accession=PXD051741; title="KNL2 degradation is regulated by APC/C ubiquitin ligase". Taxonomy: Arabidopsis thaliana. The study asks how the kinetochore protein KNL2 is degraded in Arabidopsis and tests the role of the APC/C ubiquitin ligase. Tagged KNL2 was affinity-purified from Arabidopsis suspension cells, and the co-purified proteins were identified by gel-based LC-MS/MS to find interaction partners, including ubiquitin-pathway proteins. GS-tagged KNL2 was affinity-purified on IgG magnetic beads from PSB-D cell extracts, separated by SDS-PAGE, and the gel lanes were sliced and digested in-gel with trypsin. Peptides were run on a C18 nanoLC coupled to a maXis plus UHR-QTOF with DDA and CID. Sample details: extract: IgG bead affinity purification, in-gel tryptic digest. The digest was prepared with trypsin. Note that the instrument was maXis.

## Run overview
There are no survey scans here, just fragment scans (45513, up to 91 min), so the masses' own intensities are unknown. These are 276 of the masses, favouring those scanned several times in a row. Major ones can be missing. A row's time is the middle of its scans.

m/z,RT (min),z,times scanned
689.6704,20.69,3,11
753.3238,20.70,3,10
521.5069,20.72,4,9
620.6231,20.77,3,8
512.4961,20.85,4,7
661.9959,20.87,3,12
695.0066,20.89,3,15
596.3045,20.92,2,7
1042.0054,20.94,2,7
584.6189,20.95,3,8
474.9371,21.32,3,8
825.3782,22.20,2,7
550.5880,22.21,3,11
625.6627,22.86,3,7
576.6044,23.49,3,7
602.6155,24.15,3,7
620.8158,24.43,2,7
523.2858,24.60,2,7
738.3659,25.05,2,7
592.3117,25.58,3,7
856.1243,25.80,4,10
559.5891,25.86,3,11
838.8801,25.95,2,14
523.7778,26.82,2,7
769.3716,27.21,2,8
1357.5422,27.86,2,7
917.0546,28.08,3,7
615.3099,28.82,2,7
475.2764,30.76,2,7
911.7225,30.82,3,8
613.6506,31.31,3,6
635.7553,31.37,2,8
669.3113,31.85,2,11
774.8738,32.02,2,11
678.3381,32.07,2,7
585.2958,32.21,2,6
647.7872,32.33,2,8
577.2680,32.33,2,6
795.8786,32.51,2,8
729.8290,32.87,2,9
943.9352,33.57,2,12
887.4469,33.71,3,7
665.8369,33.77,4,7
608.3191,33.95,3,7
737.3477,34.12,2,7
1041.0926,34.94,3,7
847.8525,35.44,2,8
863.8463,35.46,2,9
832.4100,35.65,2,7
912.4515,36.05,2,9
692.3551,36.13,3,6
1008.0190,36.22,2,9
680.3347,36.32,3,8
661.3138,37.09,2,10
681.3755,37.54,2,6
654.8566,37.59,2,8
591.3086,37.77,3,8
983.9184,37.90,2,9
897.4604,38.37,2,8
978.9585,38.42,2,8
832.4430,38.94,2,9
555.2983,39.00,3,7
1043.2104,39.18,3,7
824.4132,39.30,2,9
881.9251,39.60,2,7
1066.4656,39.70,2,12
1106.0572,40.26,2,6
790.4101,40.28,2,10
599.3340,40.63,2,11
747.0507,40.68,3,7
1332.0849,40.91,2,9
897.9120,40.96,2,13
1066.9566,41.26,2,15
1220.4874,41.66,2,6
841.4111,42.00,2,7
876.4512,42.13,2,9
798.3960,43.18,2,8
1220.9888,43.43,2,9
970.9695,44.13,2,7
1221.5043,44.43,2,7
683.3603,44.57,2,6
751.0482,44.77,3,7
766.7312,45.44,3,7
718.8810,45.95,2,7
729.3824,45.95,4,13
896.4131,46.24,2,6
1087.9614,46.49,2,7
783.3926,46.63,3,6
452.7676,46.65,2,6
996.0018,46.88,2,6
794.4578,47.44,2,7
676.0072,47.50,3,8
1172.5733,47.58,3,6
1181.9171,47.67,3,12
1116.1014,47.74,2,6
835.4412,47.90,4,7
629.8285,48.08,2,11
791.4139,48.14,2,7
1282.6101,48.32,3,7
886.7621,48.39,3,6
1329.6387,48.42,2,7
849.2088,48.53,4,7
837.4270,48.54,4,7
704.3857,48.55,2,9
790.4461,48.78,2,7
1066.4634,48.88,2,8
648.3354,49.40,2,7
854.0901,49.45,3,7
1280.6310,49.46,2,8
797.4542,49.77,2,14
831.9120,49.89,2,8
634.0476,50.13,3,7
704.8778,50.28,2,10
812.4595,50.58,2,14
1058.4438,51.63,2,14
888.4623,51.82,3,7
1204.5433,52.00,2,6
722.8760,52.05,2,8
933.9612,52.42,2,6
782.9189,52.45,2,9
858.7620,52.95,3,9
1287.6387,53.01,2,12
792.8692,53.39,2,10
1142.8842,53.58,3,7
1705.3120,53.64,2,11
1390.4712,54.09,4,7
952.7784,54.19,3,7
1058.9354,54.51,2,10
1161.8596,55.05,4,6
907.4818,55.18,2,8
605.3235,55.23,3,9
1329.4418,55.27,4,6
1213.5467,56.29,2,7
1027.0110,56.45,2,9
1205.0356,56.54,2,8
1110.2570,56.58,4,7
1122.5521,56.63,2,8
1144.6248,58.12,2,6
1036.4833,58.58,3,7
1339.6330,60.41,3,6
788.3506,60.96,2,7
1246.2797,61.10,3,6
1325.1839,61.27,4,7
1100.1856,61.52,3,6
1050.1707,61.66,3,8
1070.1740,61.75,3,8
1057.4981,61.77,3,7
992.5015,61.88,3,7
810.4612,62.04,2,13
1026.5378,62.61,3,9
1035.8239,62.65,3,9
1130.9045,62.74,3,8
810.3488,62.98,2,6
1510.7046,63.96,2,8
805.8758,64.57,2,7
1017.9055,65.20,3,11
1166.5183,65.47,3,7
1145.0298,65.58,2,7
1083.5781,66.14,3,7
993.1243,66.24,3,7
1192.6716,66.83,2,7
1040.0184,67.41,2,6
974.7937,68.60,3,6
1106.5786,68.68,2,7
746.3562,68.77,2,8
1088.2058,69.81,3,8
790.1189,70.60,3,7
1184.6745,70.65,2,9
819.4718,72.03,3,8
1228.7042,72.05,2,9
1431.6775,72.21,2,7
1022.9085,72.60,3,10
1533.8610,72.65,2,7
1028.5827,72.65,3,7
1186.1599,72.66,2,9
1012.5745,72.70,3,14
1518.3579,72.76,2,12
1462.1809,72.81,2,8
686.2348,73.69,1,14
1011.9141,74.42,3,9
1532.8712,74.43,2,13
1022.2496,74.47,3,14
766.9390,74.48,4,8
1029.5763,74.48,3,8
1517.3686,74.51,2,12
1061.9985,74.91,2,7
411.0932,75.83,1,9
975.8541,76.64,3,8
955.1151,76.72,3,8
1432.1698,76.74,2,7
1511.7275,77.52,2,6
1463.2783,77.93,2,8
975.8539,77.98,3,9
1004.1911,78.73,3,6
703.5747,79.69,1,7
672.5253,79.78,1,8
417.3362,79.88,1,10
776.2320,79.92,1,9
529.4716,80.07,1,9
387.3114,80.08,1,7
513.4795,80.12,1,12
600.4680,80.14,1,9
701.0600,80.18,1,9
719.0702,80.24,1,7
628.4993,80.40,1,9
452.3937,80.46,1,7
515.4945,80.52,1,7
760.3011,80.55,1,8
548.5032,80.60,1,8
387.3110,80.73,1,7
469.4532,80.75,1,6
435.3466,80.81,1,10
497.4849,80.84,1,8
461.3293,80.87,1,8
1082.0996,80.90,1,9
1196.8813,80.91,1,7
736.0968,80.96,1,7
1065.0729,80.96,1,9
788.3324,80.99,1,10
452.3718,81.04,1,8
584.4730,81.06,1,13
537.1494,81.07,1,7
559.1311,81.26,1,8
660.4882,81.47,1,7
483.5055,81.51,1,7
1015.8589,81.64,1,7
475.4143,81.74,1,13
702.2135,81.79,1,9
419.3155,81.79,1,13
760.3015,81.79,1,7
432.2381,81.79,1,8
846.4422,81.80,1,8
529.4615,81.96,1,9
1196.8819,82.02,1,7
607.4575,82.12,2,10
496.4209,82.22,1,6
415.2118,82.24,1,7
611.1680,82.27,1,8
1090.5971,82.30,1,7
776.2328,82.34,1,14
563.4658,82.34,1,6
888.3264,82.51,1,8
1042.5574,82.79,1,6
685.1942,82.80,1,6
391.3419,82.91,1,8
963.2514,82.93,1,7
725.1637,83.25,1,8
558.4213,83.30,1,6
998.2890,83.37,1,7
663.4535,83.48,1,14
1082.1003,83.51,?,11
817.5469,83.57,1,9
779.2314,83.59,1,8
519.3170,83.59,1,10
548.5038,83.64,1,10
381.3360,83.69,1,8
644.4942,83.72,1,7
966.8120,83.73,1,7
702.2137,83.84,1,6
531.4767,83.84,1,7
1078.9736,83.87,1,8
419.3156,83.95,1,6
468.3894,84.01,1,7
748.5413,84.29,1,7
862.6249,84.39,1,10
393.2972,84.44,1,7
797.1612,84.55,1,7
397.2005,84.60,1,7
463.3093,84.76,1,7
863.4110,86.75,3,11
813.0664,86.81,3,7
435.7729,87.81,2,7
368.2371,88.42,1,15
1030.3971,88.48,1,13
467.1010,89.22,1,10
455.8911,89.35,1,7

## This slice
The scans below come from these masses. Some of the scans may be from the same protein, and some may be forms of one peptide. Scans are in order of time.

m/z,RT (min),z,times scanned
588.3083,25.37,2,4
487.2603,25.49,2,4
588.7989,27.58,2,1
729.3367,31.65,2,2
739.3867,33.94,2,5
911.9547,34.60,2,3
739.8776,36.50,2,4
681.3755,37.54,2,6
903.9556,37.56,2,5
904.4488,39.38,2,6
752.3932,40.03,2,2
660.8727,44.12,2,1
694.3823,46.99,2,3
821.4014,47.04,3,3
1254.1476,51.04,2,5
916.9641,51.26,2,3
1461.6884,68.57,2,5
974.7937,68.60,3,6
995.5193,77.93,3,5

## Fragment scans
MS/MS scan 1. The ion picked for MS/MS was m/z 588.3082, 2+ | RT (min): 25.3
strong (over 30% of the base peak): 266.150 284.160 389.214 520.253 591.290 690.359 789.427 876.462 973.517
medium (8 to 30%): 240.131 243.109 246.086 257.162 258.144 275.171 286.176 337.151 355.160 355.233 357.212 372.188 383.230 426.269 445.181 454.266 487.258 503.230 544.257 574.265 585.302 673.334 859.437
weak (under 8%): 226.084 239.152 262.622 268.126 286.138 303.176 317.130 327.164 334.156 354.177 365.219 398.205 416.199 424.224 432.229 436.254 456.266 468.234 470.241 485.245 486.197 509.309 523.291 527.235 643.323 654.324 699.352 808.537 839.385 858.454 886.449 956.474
Top candidate: TTPSVVAMNQK (very high, 99%)
Matched peaks:
mz,ion
243.109,int(NQ)
257.162,y2-H2O
258.144,y2-NH3
266.150,int(PSV-H2O)
268.126,int(TPS-H2O)
275.171,y2
284.160,int(PSV)
286.138,int(TPS)
286.176,int(SVV)
357.212,int(SVVA)
372.188,y3-NH3
383.230,int(PSVV)
389.214,y3
416.199,int(VAMN)
454.266,int(PSVVA)
487.258,y9++
503.230,y4-NH3
520.253,y4
574.265,y5-NH3
585.302,int(PSVVAM)
591.290,y5
673.334,y6-NH3
690.359,y6
789.427,y7
858.454,y8-H2O
859.437,y8-NH3
876.462,y8
956.474,y9-NH3
973.517,y9

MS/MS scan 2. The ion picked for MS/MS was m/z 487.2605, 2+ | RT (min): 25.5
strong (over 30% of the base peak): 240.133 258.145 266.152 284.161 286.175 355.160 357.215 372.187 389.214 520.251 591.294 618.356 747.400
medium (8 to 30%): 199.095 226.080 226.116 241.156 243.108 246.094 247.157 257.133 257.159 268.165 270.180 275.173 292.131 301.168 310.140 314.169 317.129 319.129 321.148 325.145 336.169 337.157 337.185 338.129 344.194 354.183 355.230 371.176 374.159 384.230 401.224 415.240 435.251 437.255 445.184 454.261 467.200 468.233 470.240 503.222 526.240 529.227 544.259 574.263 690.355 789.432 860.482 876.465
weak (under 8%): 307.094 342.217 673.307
Compared with scan 1, the neutral mass is about 202.10 Da lighter. The peaks in common include that scan's y2, y3, y4, y5, y6, y7 and y8.
Top candidate: PSVVAMNQK (very high, 99%)
Matched peaks:
mz,ion
257.159,y2-H2O
258.145,y2-NH3
266.152,b3-H2O
268.165,int(SVV-H2O)
270.180,int(VVA)
275.173,y2
284.161,b3
286.175,int(SVV)
317.129,int(AMN)
357.215,int(SVVA)
372.187,y3-NH3
389.214,y3
401.224,int(VVAM)
445.184,int(AMNQ)
454.261,b5
503.222,y4-NH3
520.251,y4
574.263,y5-NH3
591.294,y5
690.355,y6
789.432,y7
876.465,y8

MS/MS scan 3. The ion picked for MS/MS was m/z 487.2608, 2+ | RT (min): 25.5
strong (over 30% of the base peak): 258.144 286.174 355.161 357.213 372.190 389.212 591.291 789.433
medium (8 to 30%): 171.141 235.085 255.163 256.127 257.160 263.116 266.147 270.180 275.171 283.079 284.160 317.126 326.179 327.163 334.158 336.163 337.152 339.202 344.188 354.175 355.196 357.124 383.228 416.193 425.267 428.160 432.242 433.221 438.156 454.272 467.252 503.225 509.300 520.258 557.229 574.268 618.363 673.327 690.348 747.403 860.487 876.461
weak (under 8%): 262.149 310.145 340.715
Same precursor as scan 2 and at about the same time. Shared peaks include scan 2's b5, y2, y3, y4, y5, y6, y7 and y8.
Top candidate: PSVVAMNQK (very high, 99%)
Matched peaks:
mz,ion
257.160,y2-H2O
258.144,y2-NH3
266.147,b3-H2O
270.180,int(VVA)
275.171,y2
284.160,b3
286.174,int(SVV)
317.126,int(AMN)
357.213,int(SVVA)
372.190,y3-NH3
383.228,b4
389.212,y3
416.193,int(VAMN)
454.272,b5
503.225,y4-NH3
520.258,y4
574.268,y5-NH3
591.291,y5
673.327,y6-NH3
690.348,y6
789.433,y7
876.461,y8

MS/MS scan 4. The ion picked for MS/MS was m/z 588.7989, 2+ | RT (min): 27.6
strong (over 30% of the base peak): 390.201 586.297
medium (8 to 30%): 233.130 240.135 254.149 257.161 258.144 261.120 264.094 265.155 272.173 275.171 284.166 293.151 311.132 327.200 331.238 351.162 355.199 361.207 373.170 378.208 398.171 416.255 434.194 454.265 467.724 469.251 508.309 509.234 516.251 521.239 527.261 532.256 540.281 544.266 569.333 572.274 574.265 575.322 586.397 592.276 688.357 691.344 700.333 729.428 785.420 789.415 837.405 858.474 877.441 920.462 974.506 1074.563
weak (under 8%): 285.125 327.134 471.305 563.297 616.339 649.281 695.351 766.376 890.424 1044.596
Against scan 1, the neutral mass is about 0.98 Da heavier. Shared peaks include that scan's y2. Shifted by that mass: scan 1's y3 to 390.201, y4 to 521.239, y5 to 592.276, y6 to 691.344, y8 to 877.441.
Top candidate: TTPSVVAMN[Deamidated]QK (very high, 99%)
Matched peaks:
mz,ion
257.161,y2-H2O
258.144,y2-NH3
275.171,y2
373.170,y3-NH3
390.201,y3
521.239,y4
592.276,y5
691.344,y6
877.441,y8
974.506,y9

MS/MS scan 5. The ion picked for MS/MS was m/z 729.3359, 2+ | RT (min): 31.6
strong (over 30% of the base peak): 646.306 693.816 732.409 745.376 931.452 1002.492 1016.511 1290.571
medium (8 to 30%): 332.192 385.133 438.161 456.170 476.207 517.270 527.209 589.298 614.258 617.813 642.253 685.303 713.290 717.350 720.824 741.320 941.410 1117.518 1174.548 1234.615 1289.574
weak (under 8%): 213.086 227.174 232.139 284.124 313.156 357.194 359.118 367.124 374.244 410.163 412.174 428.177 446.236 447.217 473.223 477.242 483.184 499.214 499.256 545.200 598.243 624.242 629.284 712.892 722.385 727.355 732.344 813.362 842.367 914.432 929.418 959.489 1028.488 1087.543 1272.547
Top candidate: APN[Deamidated]GDAWVEANGQK (very high, 99%)
Matched peaks:
mz,ion
213.086,int(PN[Deamidated])
284.124,b3
332.192,y3
357.194,int(AWV)
359.118,int(N[Deamidated]GDA)
385.133,int(PN[Deamidated]GD)
428.177,a5
438.161,b5-H2O
446.236,y4
456.170,b5
499.214,a6
517.270,y5
527.209,b6
629.284,y6-NH3
642.253,int(PN[Deamidated]GDAW)
646.306,y6
685.303,y13-NH3++
693.816,y13++
713.290,b7
720.824,precursor-NH3++
745.376,y7
914.432,y8-NH3
931.452,y8
941.410,b9
1002.492,y9
1117.518,y10
1174.548,y11
1272.547,y12-NH3
1289.574,y12
1290.571,y12 isotope

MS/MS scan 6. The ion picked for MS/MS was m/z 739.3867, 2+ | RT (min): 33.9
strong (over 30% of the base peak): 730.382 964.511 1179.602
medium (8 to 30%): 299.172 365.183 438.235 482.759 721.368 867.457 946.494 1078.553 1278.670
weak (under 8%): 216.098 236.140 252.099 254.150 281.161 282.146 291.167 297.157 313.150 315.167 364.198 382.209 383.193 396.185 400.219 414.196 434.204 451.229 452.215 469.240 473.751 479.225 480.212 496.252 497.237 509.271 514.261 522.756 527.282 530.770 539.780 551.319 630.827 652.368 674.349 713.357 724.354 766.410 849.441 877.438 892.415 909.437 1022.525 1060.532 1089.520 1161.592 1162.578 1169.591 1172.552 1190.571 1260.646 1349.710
Top candidate: QAVTNPTNTIFGSK (very high, 99%)
Matched peaks:
mz,ion
216.098,int(TN)
281.161,b3-H2O
282.146,b3-NH3
291.167,y3
297.157,int(VTN-H2O)
299.172,b3
313.150,int(TNP)
315.167,int(VTN)
382.209,b4-H2O
383.193,b4-NH3
400.219,b4
414.196,int(TNPT)
438.235,y4
473.751,y9-H2O++
482.759,y9++
496.252,b5-H2O
497.237,b5-NH3
514.261,b5
527.282,int(PTNTI)
530.770,y10-H2O++
539.780,y10++
551.319,y5
652.368,y6
674.349,int(PTNTIF)
730.382,precursor-H2O++
766.410,y7
849.441,y8-H2O
867.457,y8
909.437,b9-H2O
946.494,y9-H2O
964.511,y9
1022.525,b10-H2O
1078.553,y10
1161.592,y11-H2O
1162.578,y11-NH3
1169.591,b11-H2O
1179.602,y11
1278.670,y12
1349.710,y13

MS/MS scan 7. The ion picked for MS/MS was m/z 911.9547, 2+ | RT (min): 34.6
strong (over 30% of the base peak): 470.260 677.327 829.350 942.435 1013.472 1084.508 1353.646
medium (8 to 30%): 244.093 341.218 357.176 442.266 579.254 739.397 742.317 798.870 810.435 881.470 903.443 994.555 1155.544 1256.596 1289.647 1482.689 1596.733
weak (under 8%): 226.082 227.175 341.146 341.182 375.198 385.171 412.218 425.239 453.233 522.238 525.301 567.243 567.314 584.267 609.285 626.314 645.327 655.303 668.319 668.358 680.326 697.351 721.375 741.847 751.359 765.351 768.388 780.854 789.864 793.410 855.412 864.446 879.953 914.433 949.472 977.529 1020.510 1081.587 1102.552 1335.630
Top candidate: IINEPTAAALSYGM[Oxidation]NNK (very high, 99%)
Matched peaks:
mz,ion
226.082,int(NE-H2O)
227.175,b2
244.093,int(NE)
341.146,int(NEP)
341.182,int(PTAA)
341.218,b3
357.176,int(INE)
375.198,y3
412.218,int(PTAAA)
442.266,a4
453.233,b4-NH3
470.260,b4
522.238,y4
525.301,int(PTAAAL)
567.314,b5
579.254,y5
645.327,y13-CH4SO++
668.319,y13-H2O++
668.358,b6
677.327,y13++
739.397,b7
741.847,y14++
742.317,y6
765.351,y7-CH4SO
789.864,y15-H2O++
793.410,b8-NH3
798.870,y15++
810.435,b8
829.350,y7
855.412,y16++
864.446,b9-NH3
879.953,precursor-CH4SO++
881.470,b9
903.443,precursor-NH3++
942.435,y8
949.472,y9-CH4SO
977.529,b10-NH3
994.555,b10
1013.472,y9
1020.510,y10-CH4SO
1081.587,b11
1084.508,y10
1155.544,y11
1256.596,y12
1289.647,y13-CH4SO
1335.630,y13-H2O
1353.646,y13
1482.689,y14
1596.733,y15

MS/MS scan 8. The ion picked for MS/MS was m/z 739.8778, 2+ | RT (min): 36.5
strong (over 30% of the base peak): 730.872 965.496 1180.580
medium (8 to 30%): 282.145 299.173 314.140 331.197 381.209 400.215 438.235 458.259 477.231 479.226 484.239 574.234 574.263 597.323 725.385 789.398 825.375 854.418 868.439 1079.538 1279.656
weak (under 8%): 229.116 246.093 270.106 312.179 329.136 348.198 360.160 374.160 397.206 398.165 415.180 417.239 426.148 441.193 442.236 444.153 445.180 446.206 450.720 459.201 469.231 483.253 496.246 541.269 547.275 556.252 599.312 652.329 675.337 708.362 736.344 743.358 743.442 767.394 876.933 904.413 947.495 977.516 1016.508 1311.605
Against scan 6, the neutral mass is about 0.98 Da heavier. The peaks in common include scan 6's b3, b4 and y4. Moved by the same mass, divided by the ion's charge: scan 6's y7 to 767.394, y8 to 868.439, y9 to 965.496, y9++ to 483.253, y10 to 1079.538.
Top candidate: QAVTNPTN[Deamidated]TIFGSK (high, 95%)
Matched peaks:
mz,ion
282.145,b3-NH3
299.173,b3
400.215,b4
415.180,int(PTN[Deamidated]T)
438.235,y4
477.231,int(N[Deamidated]TIF)
483.253,y9++
496.246,b5-H2O
675.337,int(PTN[Deamidated]TIF)
730.872,precursor-H2O++
767.394,y7
868.439,y8
947.495,y9-H2O
965.496,y9
1079.538,y10
1180.580,y11
1279.656,y12

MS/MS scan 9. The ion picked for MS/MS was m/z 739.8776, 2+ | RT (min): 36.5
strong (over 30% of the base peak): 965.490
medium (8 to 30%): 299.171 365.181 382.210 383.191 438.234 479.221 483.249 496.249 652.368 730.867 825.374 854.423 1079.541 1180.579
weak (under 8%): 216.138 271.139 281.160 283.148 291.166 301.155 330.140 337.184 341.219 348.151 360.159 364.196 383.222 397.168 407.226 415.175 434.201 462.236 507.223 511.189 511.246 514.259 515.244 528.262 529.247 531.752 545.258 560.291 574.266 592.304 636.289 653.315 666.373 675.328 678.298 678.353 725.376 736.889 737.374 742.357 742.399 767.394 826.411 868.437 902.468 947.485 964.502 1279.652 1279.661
Same precursor as scan 8 and at about the same time. The peaks in common include scan 8's y4, y7, y8, y9, y9++, y10, y11 and y12.
Top candidate: QAVTNPTN[Deamidated]TIFGSK (very high, 98%)
Matched peaks:
mz,ion
216.138,y2-H2O
281.160,b3-H2O
291.166,y3
299.171,b3
382.210,b4-H2O
383.191,b4-NH3
438.234,y4
483.249,y9++
496.249,b5-H2O
514.259,b5
528.262,int(PTN[Deamidated]TI)
531.752,y10-NH3++
652.368,y6
730.867,precursor-H2O++
767.394,y7
868.437,y8
947.485,y9-H2O
965.490,y9
1079.541,y10
1180.579,y11
1279.652,y12

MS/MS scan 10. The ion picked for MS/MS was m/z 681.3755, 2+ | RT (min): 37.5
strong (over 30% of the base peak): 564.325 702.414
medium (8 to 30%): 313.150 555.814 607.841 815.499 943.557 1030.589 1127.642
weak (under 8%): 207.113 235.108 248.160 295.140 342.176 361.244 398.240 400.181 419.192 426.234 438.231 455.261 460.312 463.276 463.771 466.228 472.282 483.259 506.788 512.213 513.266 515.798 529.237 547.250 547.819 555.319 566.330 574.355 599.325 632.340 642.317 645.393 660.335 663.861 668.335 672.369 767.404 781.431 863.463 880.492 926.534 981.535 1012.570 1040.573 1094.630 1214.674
Top candidate: FSPSQIGANVLTK (very high, 99%)
Matched peaks:
mz,ion
207.113,a2
235.108,b2
248.160,y2
295.140,int(PSQ-H2O)
313.150,int(PSQ)
342.176,int(GANV)
361.244,y3
398.240,int(ANVL)
400.181,int(SPSQ)
419.192,b4
426.234,int(PSQI)
460.312,y4
463.276,y9-H2O++
463.771,y9-NH3++
472.282,y9++
483.259,int(PSQIG)
506.788,y10-H2O++
515.798,y10++
529.237,b5-H2O
547.250,b5
555.319,y11-H2O++
555.814,y11-NH3++
564.325,y11++
574.355,y5
599.325,y12-NH3++
607.841,y12++
632.340,a6
645.393,y6
660.335,b6
672.369,precursor-H2O++
702.414,y7
815.499,y8
926.534,y9-NH3
943.557,y9
1012.570,y10-H2O
1030.589,y10
1127.642,y11
1214.674,y12

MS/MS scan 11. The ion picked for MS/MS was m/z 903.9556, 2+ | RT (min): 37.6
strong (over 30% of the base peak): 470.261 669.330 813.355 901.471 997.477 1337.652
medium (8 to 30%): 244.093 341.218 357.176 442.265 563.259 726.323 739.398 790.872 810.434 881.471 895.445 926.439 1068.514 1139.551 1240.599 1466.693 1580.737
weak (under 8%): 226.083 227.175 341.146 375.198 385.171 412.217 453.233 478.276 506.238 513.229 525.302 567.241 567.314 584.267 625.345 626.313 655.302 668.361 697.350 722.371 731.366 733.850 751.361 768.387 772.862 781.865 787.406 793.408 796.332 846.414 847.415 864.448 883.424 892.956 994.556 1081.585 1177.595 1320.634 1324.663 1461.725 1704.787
Compared with scan 7, this peptide measures about 16.00 Da lighter. Shared peaks include that scan's b5, b6, b7, b8, b9, b10, b11 and y3. Shifted by that mass: that scan's y4 to 506.238, y5 to 563.259, y6 to 726.323, y7 to 813.355, y8 to 926.439.
Top candidate: IINEPTAAALSYGMNNK (very high, 99%)
Matched peaks:
mz,ion
226.083,int(NE-H2O)
227.175,b2
244.093,int(NE)
341.146,int(NEP)
341.218,b3
357.176,int(INE)
375.198,y3
412.217,int(PTAAA)
442.265,a4
453.233,b4-NH3
470.261,b4
506.238,y4
525.302,int(PTAAAL)
563.259,y5
567.314,b5
668.361,b6
669.330,y13++
722.371,b7-NH3
726.323,y6
733.850,y14++
739.398,b7
781.865,y15-H2O++
790.872,y15++
793.408,b8-NH3
796.332,y7-NH3
810.434,b8
813.355,y7
847.415,y16++
864.448,b9-NH3
881.471,b9
895.445,precursor-NH3++
926.439,y8
994.556,b10
997.477,y9
1068.514,y10
1081.585,b11
1139.551,y11
1240.599,y12
1320.634,y13-NH3
1337.652,y13
1466.693,y14
1580.737,y15

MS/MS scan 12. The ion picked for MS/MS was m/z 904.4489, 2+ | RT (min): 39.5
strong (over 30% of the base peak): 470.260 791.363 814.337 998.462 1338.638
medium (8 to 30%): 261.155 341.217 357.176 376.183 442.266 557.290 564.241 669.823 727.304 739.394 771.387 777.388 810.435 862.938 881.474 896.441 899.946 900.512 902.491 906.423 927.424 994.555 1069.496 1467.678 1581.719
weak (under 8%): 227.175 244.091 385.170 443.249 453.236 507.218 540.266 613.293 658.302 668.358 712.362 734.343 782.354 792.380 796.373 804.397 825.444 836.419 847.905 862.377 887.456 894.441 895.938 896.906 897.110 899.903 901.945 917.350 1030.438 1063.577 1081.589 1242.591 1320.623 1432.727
Against scan 11, this peptide measures about 0.99 Da heavier. Recurring here: that scan's b3, b4, b6, b7, b8, b9, b10 and b11. Moved by the same mass: that scan's y3 to 376.183, y4 to 507.218, y5 to 564.241, y6 to 727.304, y7 to 814.337.
Top candidate: IINEPTAAALSYGMN[Deamidated]NK (high, 90%); else IINEPTAAALSYGMNN[Deamidated]K (very low, 5%)
Matched peaks (first sequence):
mz,ion
227.175,b2
244.091,int(NE)
261.155,y2
341.217,b3
357.176,int(INE)
376.183,y3
442.266,a4
453.236,b4-NH3
470.260,b4
507.218,y4
564.241,y5
668.358,b6
669.823,y13++
727.304,y6
734.343,y14++
739.394,b7
782.354,y15-H2O++
791.363,y15++
810.435,b8
814.337,y7
847.905,y16++
881.474,b9
895.938,precursor-NH3++
927.424,y8
994.555,b10
998.462,y9
1063.577,b11-H2O
1069.496,y10
1081.589,b11
1320.623,y13-H2O
1338.638,y13
1432.727,b14
1467.678,y14
1581.719,y15

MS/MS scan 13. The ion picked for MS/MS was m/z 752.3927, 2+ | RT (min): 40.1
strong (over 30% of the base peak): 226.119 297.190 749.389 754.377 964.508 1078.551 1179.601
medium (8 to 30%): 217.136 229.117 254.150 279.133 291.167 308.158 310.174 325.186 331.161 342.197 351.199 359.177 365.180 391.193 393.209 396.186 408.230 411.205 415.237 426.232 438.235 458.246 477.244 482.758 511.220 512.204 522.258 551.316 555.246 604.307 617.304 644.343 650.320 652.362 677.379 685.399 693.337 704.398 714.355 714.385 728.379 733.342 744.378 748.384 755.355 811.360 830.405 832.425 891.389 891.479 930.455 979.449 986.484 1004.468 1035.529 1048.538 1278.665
Against scan 6, the neutral mass is about 26.01 Da heavier. Recurring here: that scan's y4, y5, y6, y9, y9++, y10, y11 and y12. Shifted by that mass: that scan's b3 to 325.186, b4 to 426.232.
Top candidate: [Delta:H(2)C(2)]-QAVTNPTNTIFGSK (high, 85%); else other (very low, 15%)
Matched peaks:
mz,ion
226.119,b2
291.167,y3
297.190,a3
308.158,b3-NH3
325.186,b3
426.232,b4
438.235,y4
482.758,y9++
551.316,y5
652.362,y6
749.389,y7-NH3
964.508,y9
1048.538,b10-H2O
1078.551,y10
1179.601,y11
1278.665,y12

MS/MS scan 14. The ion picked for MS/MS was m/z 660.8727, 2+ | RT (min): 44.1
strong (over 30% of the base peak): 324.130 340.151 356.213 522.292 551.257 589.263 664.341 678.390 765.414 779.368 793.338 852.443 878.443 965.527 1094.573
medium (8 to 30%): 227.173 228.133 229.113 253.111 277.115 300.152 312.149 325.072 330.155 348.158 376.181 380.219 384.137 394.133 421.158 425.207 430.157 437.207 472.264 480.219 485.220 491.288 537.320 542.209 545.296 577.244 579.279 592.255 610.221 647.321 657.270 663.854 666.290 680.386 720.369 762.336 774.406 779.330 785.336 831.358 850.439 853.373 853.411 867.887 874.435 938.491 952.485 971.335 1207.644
Top candidate: ILEISSGVFEVK (very high, 99%)
Matched peaks:
mz,ion
227.173,b2
356.213,b3
522.292,y4
678.390,y6
765.414,y7
852.443,y8
965.527,y9
1094.573,y10
1207.644,y11

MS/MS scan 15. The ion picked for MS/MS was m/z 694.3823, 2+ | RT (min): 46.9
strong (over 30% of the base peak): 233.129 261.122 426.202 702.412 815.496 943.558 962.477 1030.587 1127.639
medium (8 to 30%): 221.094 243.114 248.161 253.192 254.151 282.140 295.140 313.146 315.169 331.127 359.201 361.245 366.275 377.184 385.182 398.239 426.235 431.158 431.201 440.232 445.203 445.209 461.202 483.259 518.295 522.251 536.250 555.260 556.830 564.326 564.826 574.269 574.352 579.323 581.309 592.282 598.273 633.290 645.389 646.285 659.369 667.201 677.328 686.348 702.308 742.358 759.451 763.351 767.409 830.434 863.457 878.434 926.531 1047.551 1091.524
Compared with scan 10, the neutral mass is about 26.01 Da heavier. Shared peaks include that scan's y5, y6, y7, y8, y9, y10, y11 and y11++. Shifted by that mass: that scan's b2 to 261.122, b4 to 445.209, b6 to 686.348.
Top candidate: [Delta:H(2)C(2)]-FSPSQIGANVLTK (high, 85%); else other (very low, 15%)
Matched peaks:
mz,ion
233.129,a2
243.114,b2-H2O
248.161,y2
261.122,b2
361.245,y3
398.239,int(ANVL)
426.235,int(PSQI)
445.209,b4
483.259,int(PSQIG)
555.260,b5-H2O
564.326,y11++
564.826,y11++ isotope
574.352,y5
645.389,y6
686.348,b6
702.412,y7
815.496,y8
926.531,y9-NH3
943.558,y9
1030.587,y10
1127.639,y11

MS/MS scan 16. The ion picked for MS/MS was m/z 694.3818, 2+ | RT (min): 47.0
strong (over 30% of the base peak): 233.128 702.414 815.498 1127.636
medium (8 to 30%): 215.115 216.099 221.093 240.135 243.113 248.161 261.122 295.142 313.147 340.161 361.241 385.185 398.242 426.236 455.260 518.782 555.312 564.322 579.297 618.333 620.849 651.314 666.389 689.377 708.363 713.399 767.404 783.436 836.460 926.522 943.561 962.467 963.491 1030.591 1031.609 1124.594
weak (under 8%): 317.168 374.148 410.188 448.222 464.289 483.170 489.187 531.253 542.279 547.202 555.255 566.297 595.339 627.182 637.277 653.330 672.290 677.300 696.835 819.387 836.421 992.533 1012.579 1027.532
Same precursor as scan 15 and at about the same time. The peaks in common include that scan's y2, y3, y7, y8, y9, y10, y11 and y11++.
Top candidate: [Delta:H(2)C(2)]-FSPSQIGANVLTK (moderate, 80%); else other (very low, 20%)
Matched peaks:
mz,ion
216.099,int(SQ)
233.128,a2
243.113,b2-H2O
248.161,y2
261.122,b2
340.161,b3-H2O
361.241,y3
398.242,int(ANVL)
426.236,int(PSQI)
555.255,b5-H2O
555.312,y11-H2O++
564.322,y11++
702.414,y7
815.498,y8
926.522,y9-NH3
943.561,y9
1012.579,y10-H2O
1027.532,b10
1030.591,y10
1127.636,y11

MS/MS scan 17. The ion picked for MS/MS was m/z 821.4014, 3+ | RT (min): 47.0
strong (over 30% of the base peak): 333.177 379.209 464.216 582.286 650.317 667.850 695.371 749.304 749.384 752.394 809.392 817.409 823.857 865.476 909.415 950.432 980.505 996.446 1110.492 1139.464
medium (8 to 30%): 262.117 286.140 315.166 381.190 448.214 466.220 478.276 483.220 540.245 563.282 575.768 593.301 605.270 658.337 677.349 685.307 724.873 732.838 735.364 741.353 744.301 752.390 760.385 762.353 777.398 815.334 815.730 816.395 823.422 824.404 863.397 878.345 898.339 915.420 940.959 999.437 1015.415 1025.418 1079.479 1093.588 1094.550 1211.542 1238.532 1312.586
Top candidate: PVGNDVIGIDLGTTNSC[Carbamidomethyl]VSVMEGK (very high, 99%)
Matched peaks:
mz,ion
286.140,int(GID)
315.166,y3-H2O
333.177,y3
464.216,y4
483.220,b5
563.282,y5
582.286,b6
650.317,y6
685.307,y13++
695.371,b7
732.838,y14-H2O++
735.364,b8-NH3
749.384,y7
752.394,b8
815.730,precursor-NH3+++
865.476,b9
909.415,y8
940.959,y18++
980.505,b10
996.446,y9
1093.588,b11
1110.492,y10
1211.542,y11
1312.586,y12

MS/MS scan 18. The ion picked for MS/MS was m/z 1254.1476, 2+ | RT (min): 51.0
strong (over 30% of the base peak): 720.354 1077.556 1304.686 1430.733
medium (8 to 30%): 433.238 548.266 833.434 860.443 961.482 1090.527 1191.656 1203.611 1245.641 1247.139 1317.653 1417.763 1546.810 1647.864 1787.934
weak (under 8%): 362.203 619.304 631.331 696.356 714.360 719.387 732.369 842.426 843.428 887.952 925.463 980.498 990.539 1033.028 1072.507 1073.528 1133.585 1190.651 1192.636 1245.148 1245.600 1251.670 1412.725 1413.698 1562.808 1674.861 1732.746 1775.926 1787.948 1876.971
Top candidate: IELSSTTQTEINLPFITADASGAK (very high, 99%)
Matched peaks:
mz,ion
362.203,y4
433.238,y5
548.266,y6
619.304,y7
631.331,b6
714.360,b7-H2O
720.354,y8
732.369,b7
833.434,y9
842.426,b8-H2O
860.443,b8
961.482,b9
980.498,y10
1033.028,y20++
1072.507,b10-H2O
1077.556,y11
1090.527,b10
1190.651,y12
1203.611,b11
1245.148,precursor-H2O++
1245.641,precursor-NH3++
1304.686,y13
1317.653,b12
1412.725,b13-H2O
1413.698,b13-NH3
1417.763,y14
1430.733,b13
1546.810,y15
1647.864,y16
1674.861,b15
1775.926,y17
1787.948,b16
1876.971,y18

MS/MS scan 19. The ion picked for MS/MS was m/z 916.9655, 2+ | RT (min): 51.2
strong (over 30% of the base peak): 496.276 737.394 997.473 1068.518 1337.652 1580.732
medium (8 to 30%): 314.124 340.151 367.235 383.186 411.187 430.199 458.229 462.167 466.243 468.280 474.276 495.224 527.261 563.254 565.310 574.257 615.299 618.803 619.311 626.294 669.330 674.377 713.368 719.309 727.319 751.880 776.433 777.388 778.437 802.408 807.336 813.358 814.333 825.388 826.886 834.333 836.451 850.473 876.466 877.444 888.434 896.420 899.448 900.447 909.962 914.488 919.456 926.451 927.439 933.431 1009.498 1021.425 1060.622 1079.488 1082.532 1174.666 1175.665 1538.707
Relative to scan 11, this peptide measures about 26.02 Da heavier. The peaks in common include that scan's y5, y7, y8, y9, y10, y13, y13++ and y15. Moved by the same mass: scan 11's b3 to 367.235, b4 to 496.276, b8 to 836.451.
Top candidate: [Delta:H(2)C(2)]-IINEPTAAALSYGMNNK (high, 90%)
Matched peaks:
mz,ion
367.235,b3
468.280,a4
496.276,b4
563.254,y5
669.330,y13++
813.358,y7
836.451,b8
926.451,y8
997.473,y9
1068.518,y10
1337.652,y13
1580.732,y15

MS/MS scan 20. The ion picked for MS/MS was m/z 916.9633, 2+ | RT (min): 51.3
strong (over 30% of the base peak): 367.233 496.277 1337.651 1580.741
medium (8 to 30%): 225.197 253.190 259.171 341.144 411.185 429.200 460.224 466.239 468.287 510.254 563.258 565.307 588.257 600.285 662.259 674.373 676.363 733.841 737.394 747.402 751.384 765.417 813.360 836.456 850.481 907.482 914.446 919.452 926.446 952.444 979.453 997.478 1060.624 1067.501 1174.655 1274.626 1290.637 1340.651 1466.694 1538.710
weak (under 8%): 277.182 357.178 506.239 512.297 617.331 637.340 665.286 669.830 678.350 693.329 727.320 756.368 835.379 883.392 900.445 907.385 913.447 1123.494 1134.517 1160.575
The same precursor as scan 19 and at about the same time. The peaks in common include scan 19's b4, b8, y5, y7, y8, y9, y13 and y15.
Top candidate: [Delta:H(2)C(2)]-IINEPTAAALSYGMNNK (high, 90%)
Matched peaks:
mz,ion
225.197,a2
253.190,b2
341.144,int(NEP)
357.178,int(INE)
367.233,b3
496.277,b4
506.239,y4
563.258,y5
676.363,b6-H2O
733.841,y14++
747.402,b7-H2O
765.417,b7
813.360,y7
836.456,b8
907.482,b9
926.446,y8
979.453,y9-H2O
997.478,y9
1337.651,y13
1466.694,y14
1580.741,y15

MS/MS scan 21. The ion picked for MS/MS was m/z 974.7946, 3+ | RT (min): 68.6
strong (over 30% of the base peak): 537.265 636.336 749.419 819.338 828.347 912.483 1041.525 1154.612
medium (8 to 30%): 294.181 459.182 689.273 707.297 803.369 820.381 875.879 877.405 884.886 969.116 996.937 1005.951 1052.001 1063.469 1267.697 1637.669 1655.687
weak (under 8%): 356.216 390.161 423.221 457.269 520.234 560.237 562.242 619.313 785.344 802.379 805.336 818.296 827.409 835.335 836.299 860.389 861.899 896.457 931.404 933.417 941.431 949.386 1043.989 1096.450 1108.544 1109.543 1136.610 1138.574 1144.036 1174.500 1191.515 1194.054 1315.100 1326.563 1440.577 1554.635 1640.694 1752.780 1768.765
Top candidate: ATNGDTFLGGEDFDNTLLEYLVNEFK (very high, 99%)
Matched peaks:
mz,ion
294.181,y2
356.216,int(LLE)
423.221,y3
457.269,int(TLLE)
459.182,b5
520.234,y4-NH3
537.265,y4
560.237,b6
619.313,y5-NH3
636.336,y5
707.297,b7
749.419,y6
802.379,b8-H2O
820.381,b8
860.389,b9-NH3
877.405,b9
912.483,y7
969.116,precursor-NH3+++
1041.525,y8
1052.001,y18++
1063.469,b11
1108.544,y19++
1136.610,y9-H2O
1154.612,y9
1267.697,y10
1440.577,b14
1554.635,b15
1637.669,b16-H2O
1655.687,b16
1768.765,b17

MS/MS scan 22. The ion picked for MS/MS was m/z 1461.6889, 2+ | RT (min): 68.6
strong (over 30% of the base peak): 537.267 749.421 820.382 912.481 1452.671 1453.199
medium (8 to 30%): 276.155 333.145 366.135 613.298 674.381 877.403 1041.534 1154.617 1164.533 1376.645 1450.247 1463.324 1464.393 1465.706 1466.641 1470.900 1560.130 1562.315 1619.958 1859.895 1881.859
The same neutral mass as scan 21, at another charge and at about the same time. Shared peaks include scan 21's b8, b9, y4, y6, y7, y8 and y9.
Top candidate: ATNGDTFLGGEDFDNTLLEYLVNEFK (high, 90%)
Matched peaks:
mz,ion
537.267,y4
749.421,y6
820.382,b8
877.403,b9
912.481,y7
1041.534,y8
1154.617,y9
1452.671,precursor-H2O++
1453.199,precursor-NH3++
1859.895,y15
1881.859,b18

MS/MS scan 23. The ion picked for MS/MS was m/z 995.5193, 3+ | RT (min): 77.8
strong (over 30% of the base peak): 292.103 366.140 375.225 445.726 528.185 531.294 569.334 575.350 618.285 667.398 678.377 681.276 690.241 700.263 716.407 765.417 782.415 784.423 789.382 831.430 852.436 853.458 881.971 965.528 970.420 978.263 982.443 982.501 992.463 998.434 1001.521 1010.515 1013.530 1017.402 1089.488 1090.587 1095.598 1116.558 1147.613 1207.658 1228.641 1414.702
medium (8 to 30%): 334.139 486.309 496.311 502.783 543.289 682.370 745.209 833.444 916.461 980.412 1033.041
Compared with scan 14, this peptide measures about 1663.81 Da heavier. Recurring here: scan 14's y6, y7, y8, y9 and y11.
Top candidate: EGVIAVFDLGGGTFDVSILEISSGVFEVK (high, 90%)
Matched peaks:
mz,ion
375.225,y3
569.334,b6
678.377,y6
716.407,b7
765.417,y7
831.430,b8
852.436,y8
965.528,y9
1001.521,b10
1207.658,y11

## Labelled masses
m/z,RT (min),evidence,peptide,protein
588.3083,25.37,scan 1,TTPSVVAMNQK,HSP70-9
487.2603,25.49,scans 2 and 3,PSVVAMNQK,HSP70-9
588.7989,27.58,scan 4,TTPSVVAMN[Deamidated]QK,HSP70-9
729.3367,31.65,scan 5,APN[Deamidated]GDAWVEANGQK,HSP70-9
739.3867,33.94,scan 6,QAVTNPTNTIFGSK,HSP70-9
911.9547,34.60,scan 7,IINEPTAAALSYGM[Oxidation]NNK,HSP70-9
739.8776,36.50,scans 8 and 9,QAVTNPTN[Deamidated]TIFGSK,HSP70-9
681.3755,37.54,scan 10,FSPSQIGANVLTK,HSP70-9
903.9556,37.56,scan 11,IINEPTAAALSYGMNNK,HSP70-9
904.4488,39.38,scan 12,IINEPTAAALSYGMN[Deamidated]NK (site uncertain),HSP70-9
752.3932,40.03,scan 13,[Delta:H(2)C(2)]-QAVTNPTNTIFGSK,HSP70-9
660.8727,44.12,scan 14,ILEISSGVFEVK,HSP70-9
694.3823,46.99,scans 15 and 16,[Delta:H(2)C(2)]-FSPSQIGANVLTK,HSP70-9
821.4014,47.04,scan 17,PVGNDVIGIDLGTTNSC[Carbamidomethyl]VSVMEGK,HSP70-9
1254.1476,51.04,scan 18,IELSSTTQTEINLPFITADASGAK,HSP70-9
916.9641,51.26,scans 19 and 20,[Delta:H(2)C(2)]-IINEPTAAALSYGMNNK,HSP70-9
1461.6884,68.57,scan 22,ATNGDTFLGGEDFDNTLLEYLVNEFK,HSP70-9
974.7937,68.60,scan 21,ATNGDTFLGGEDFDNTLLEYLVNEFK,HSP70-9
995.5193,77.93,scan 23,EGVIAVFDLGGGTFDVSILEISSGVFEVK,HSP70-9

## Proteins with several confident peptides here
- Scans 1, 2, 3, 4, 5, 6, 7, 8, 9, 10, 11, 12, 13, 14, 15, 17, 18, 19, 20, 21, 22 and 23: 11 peptides of Heat shock 70 kDa protein 9, mitochondrial (HSP70-9, Q8GUM2). These scans cover residues 49-72, 85-95, 107-120, 146-172, 218-289 and 315-338 of its 682 residues. Scan 16 may belong here too.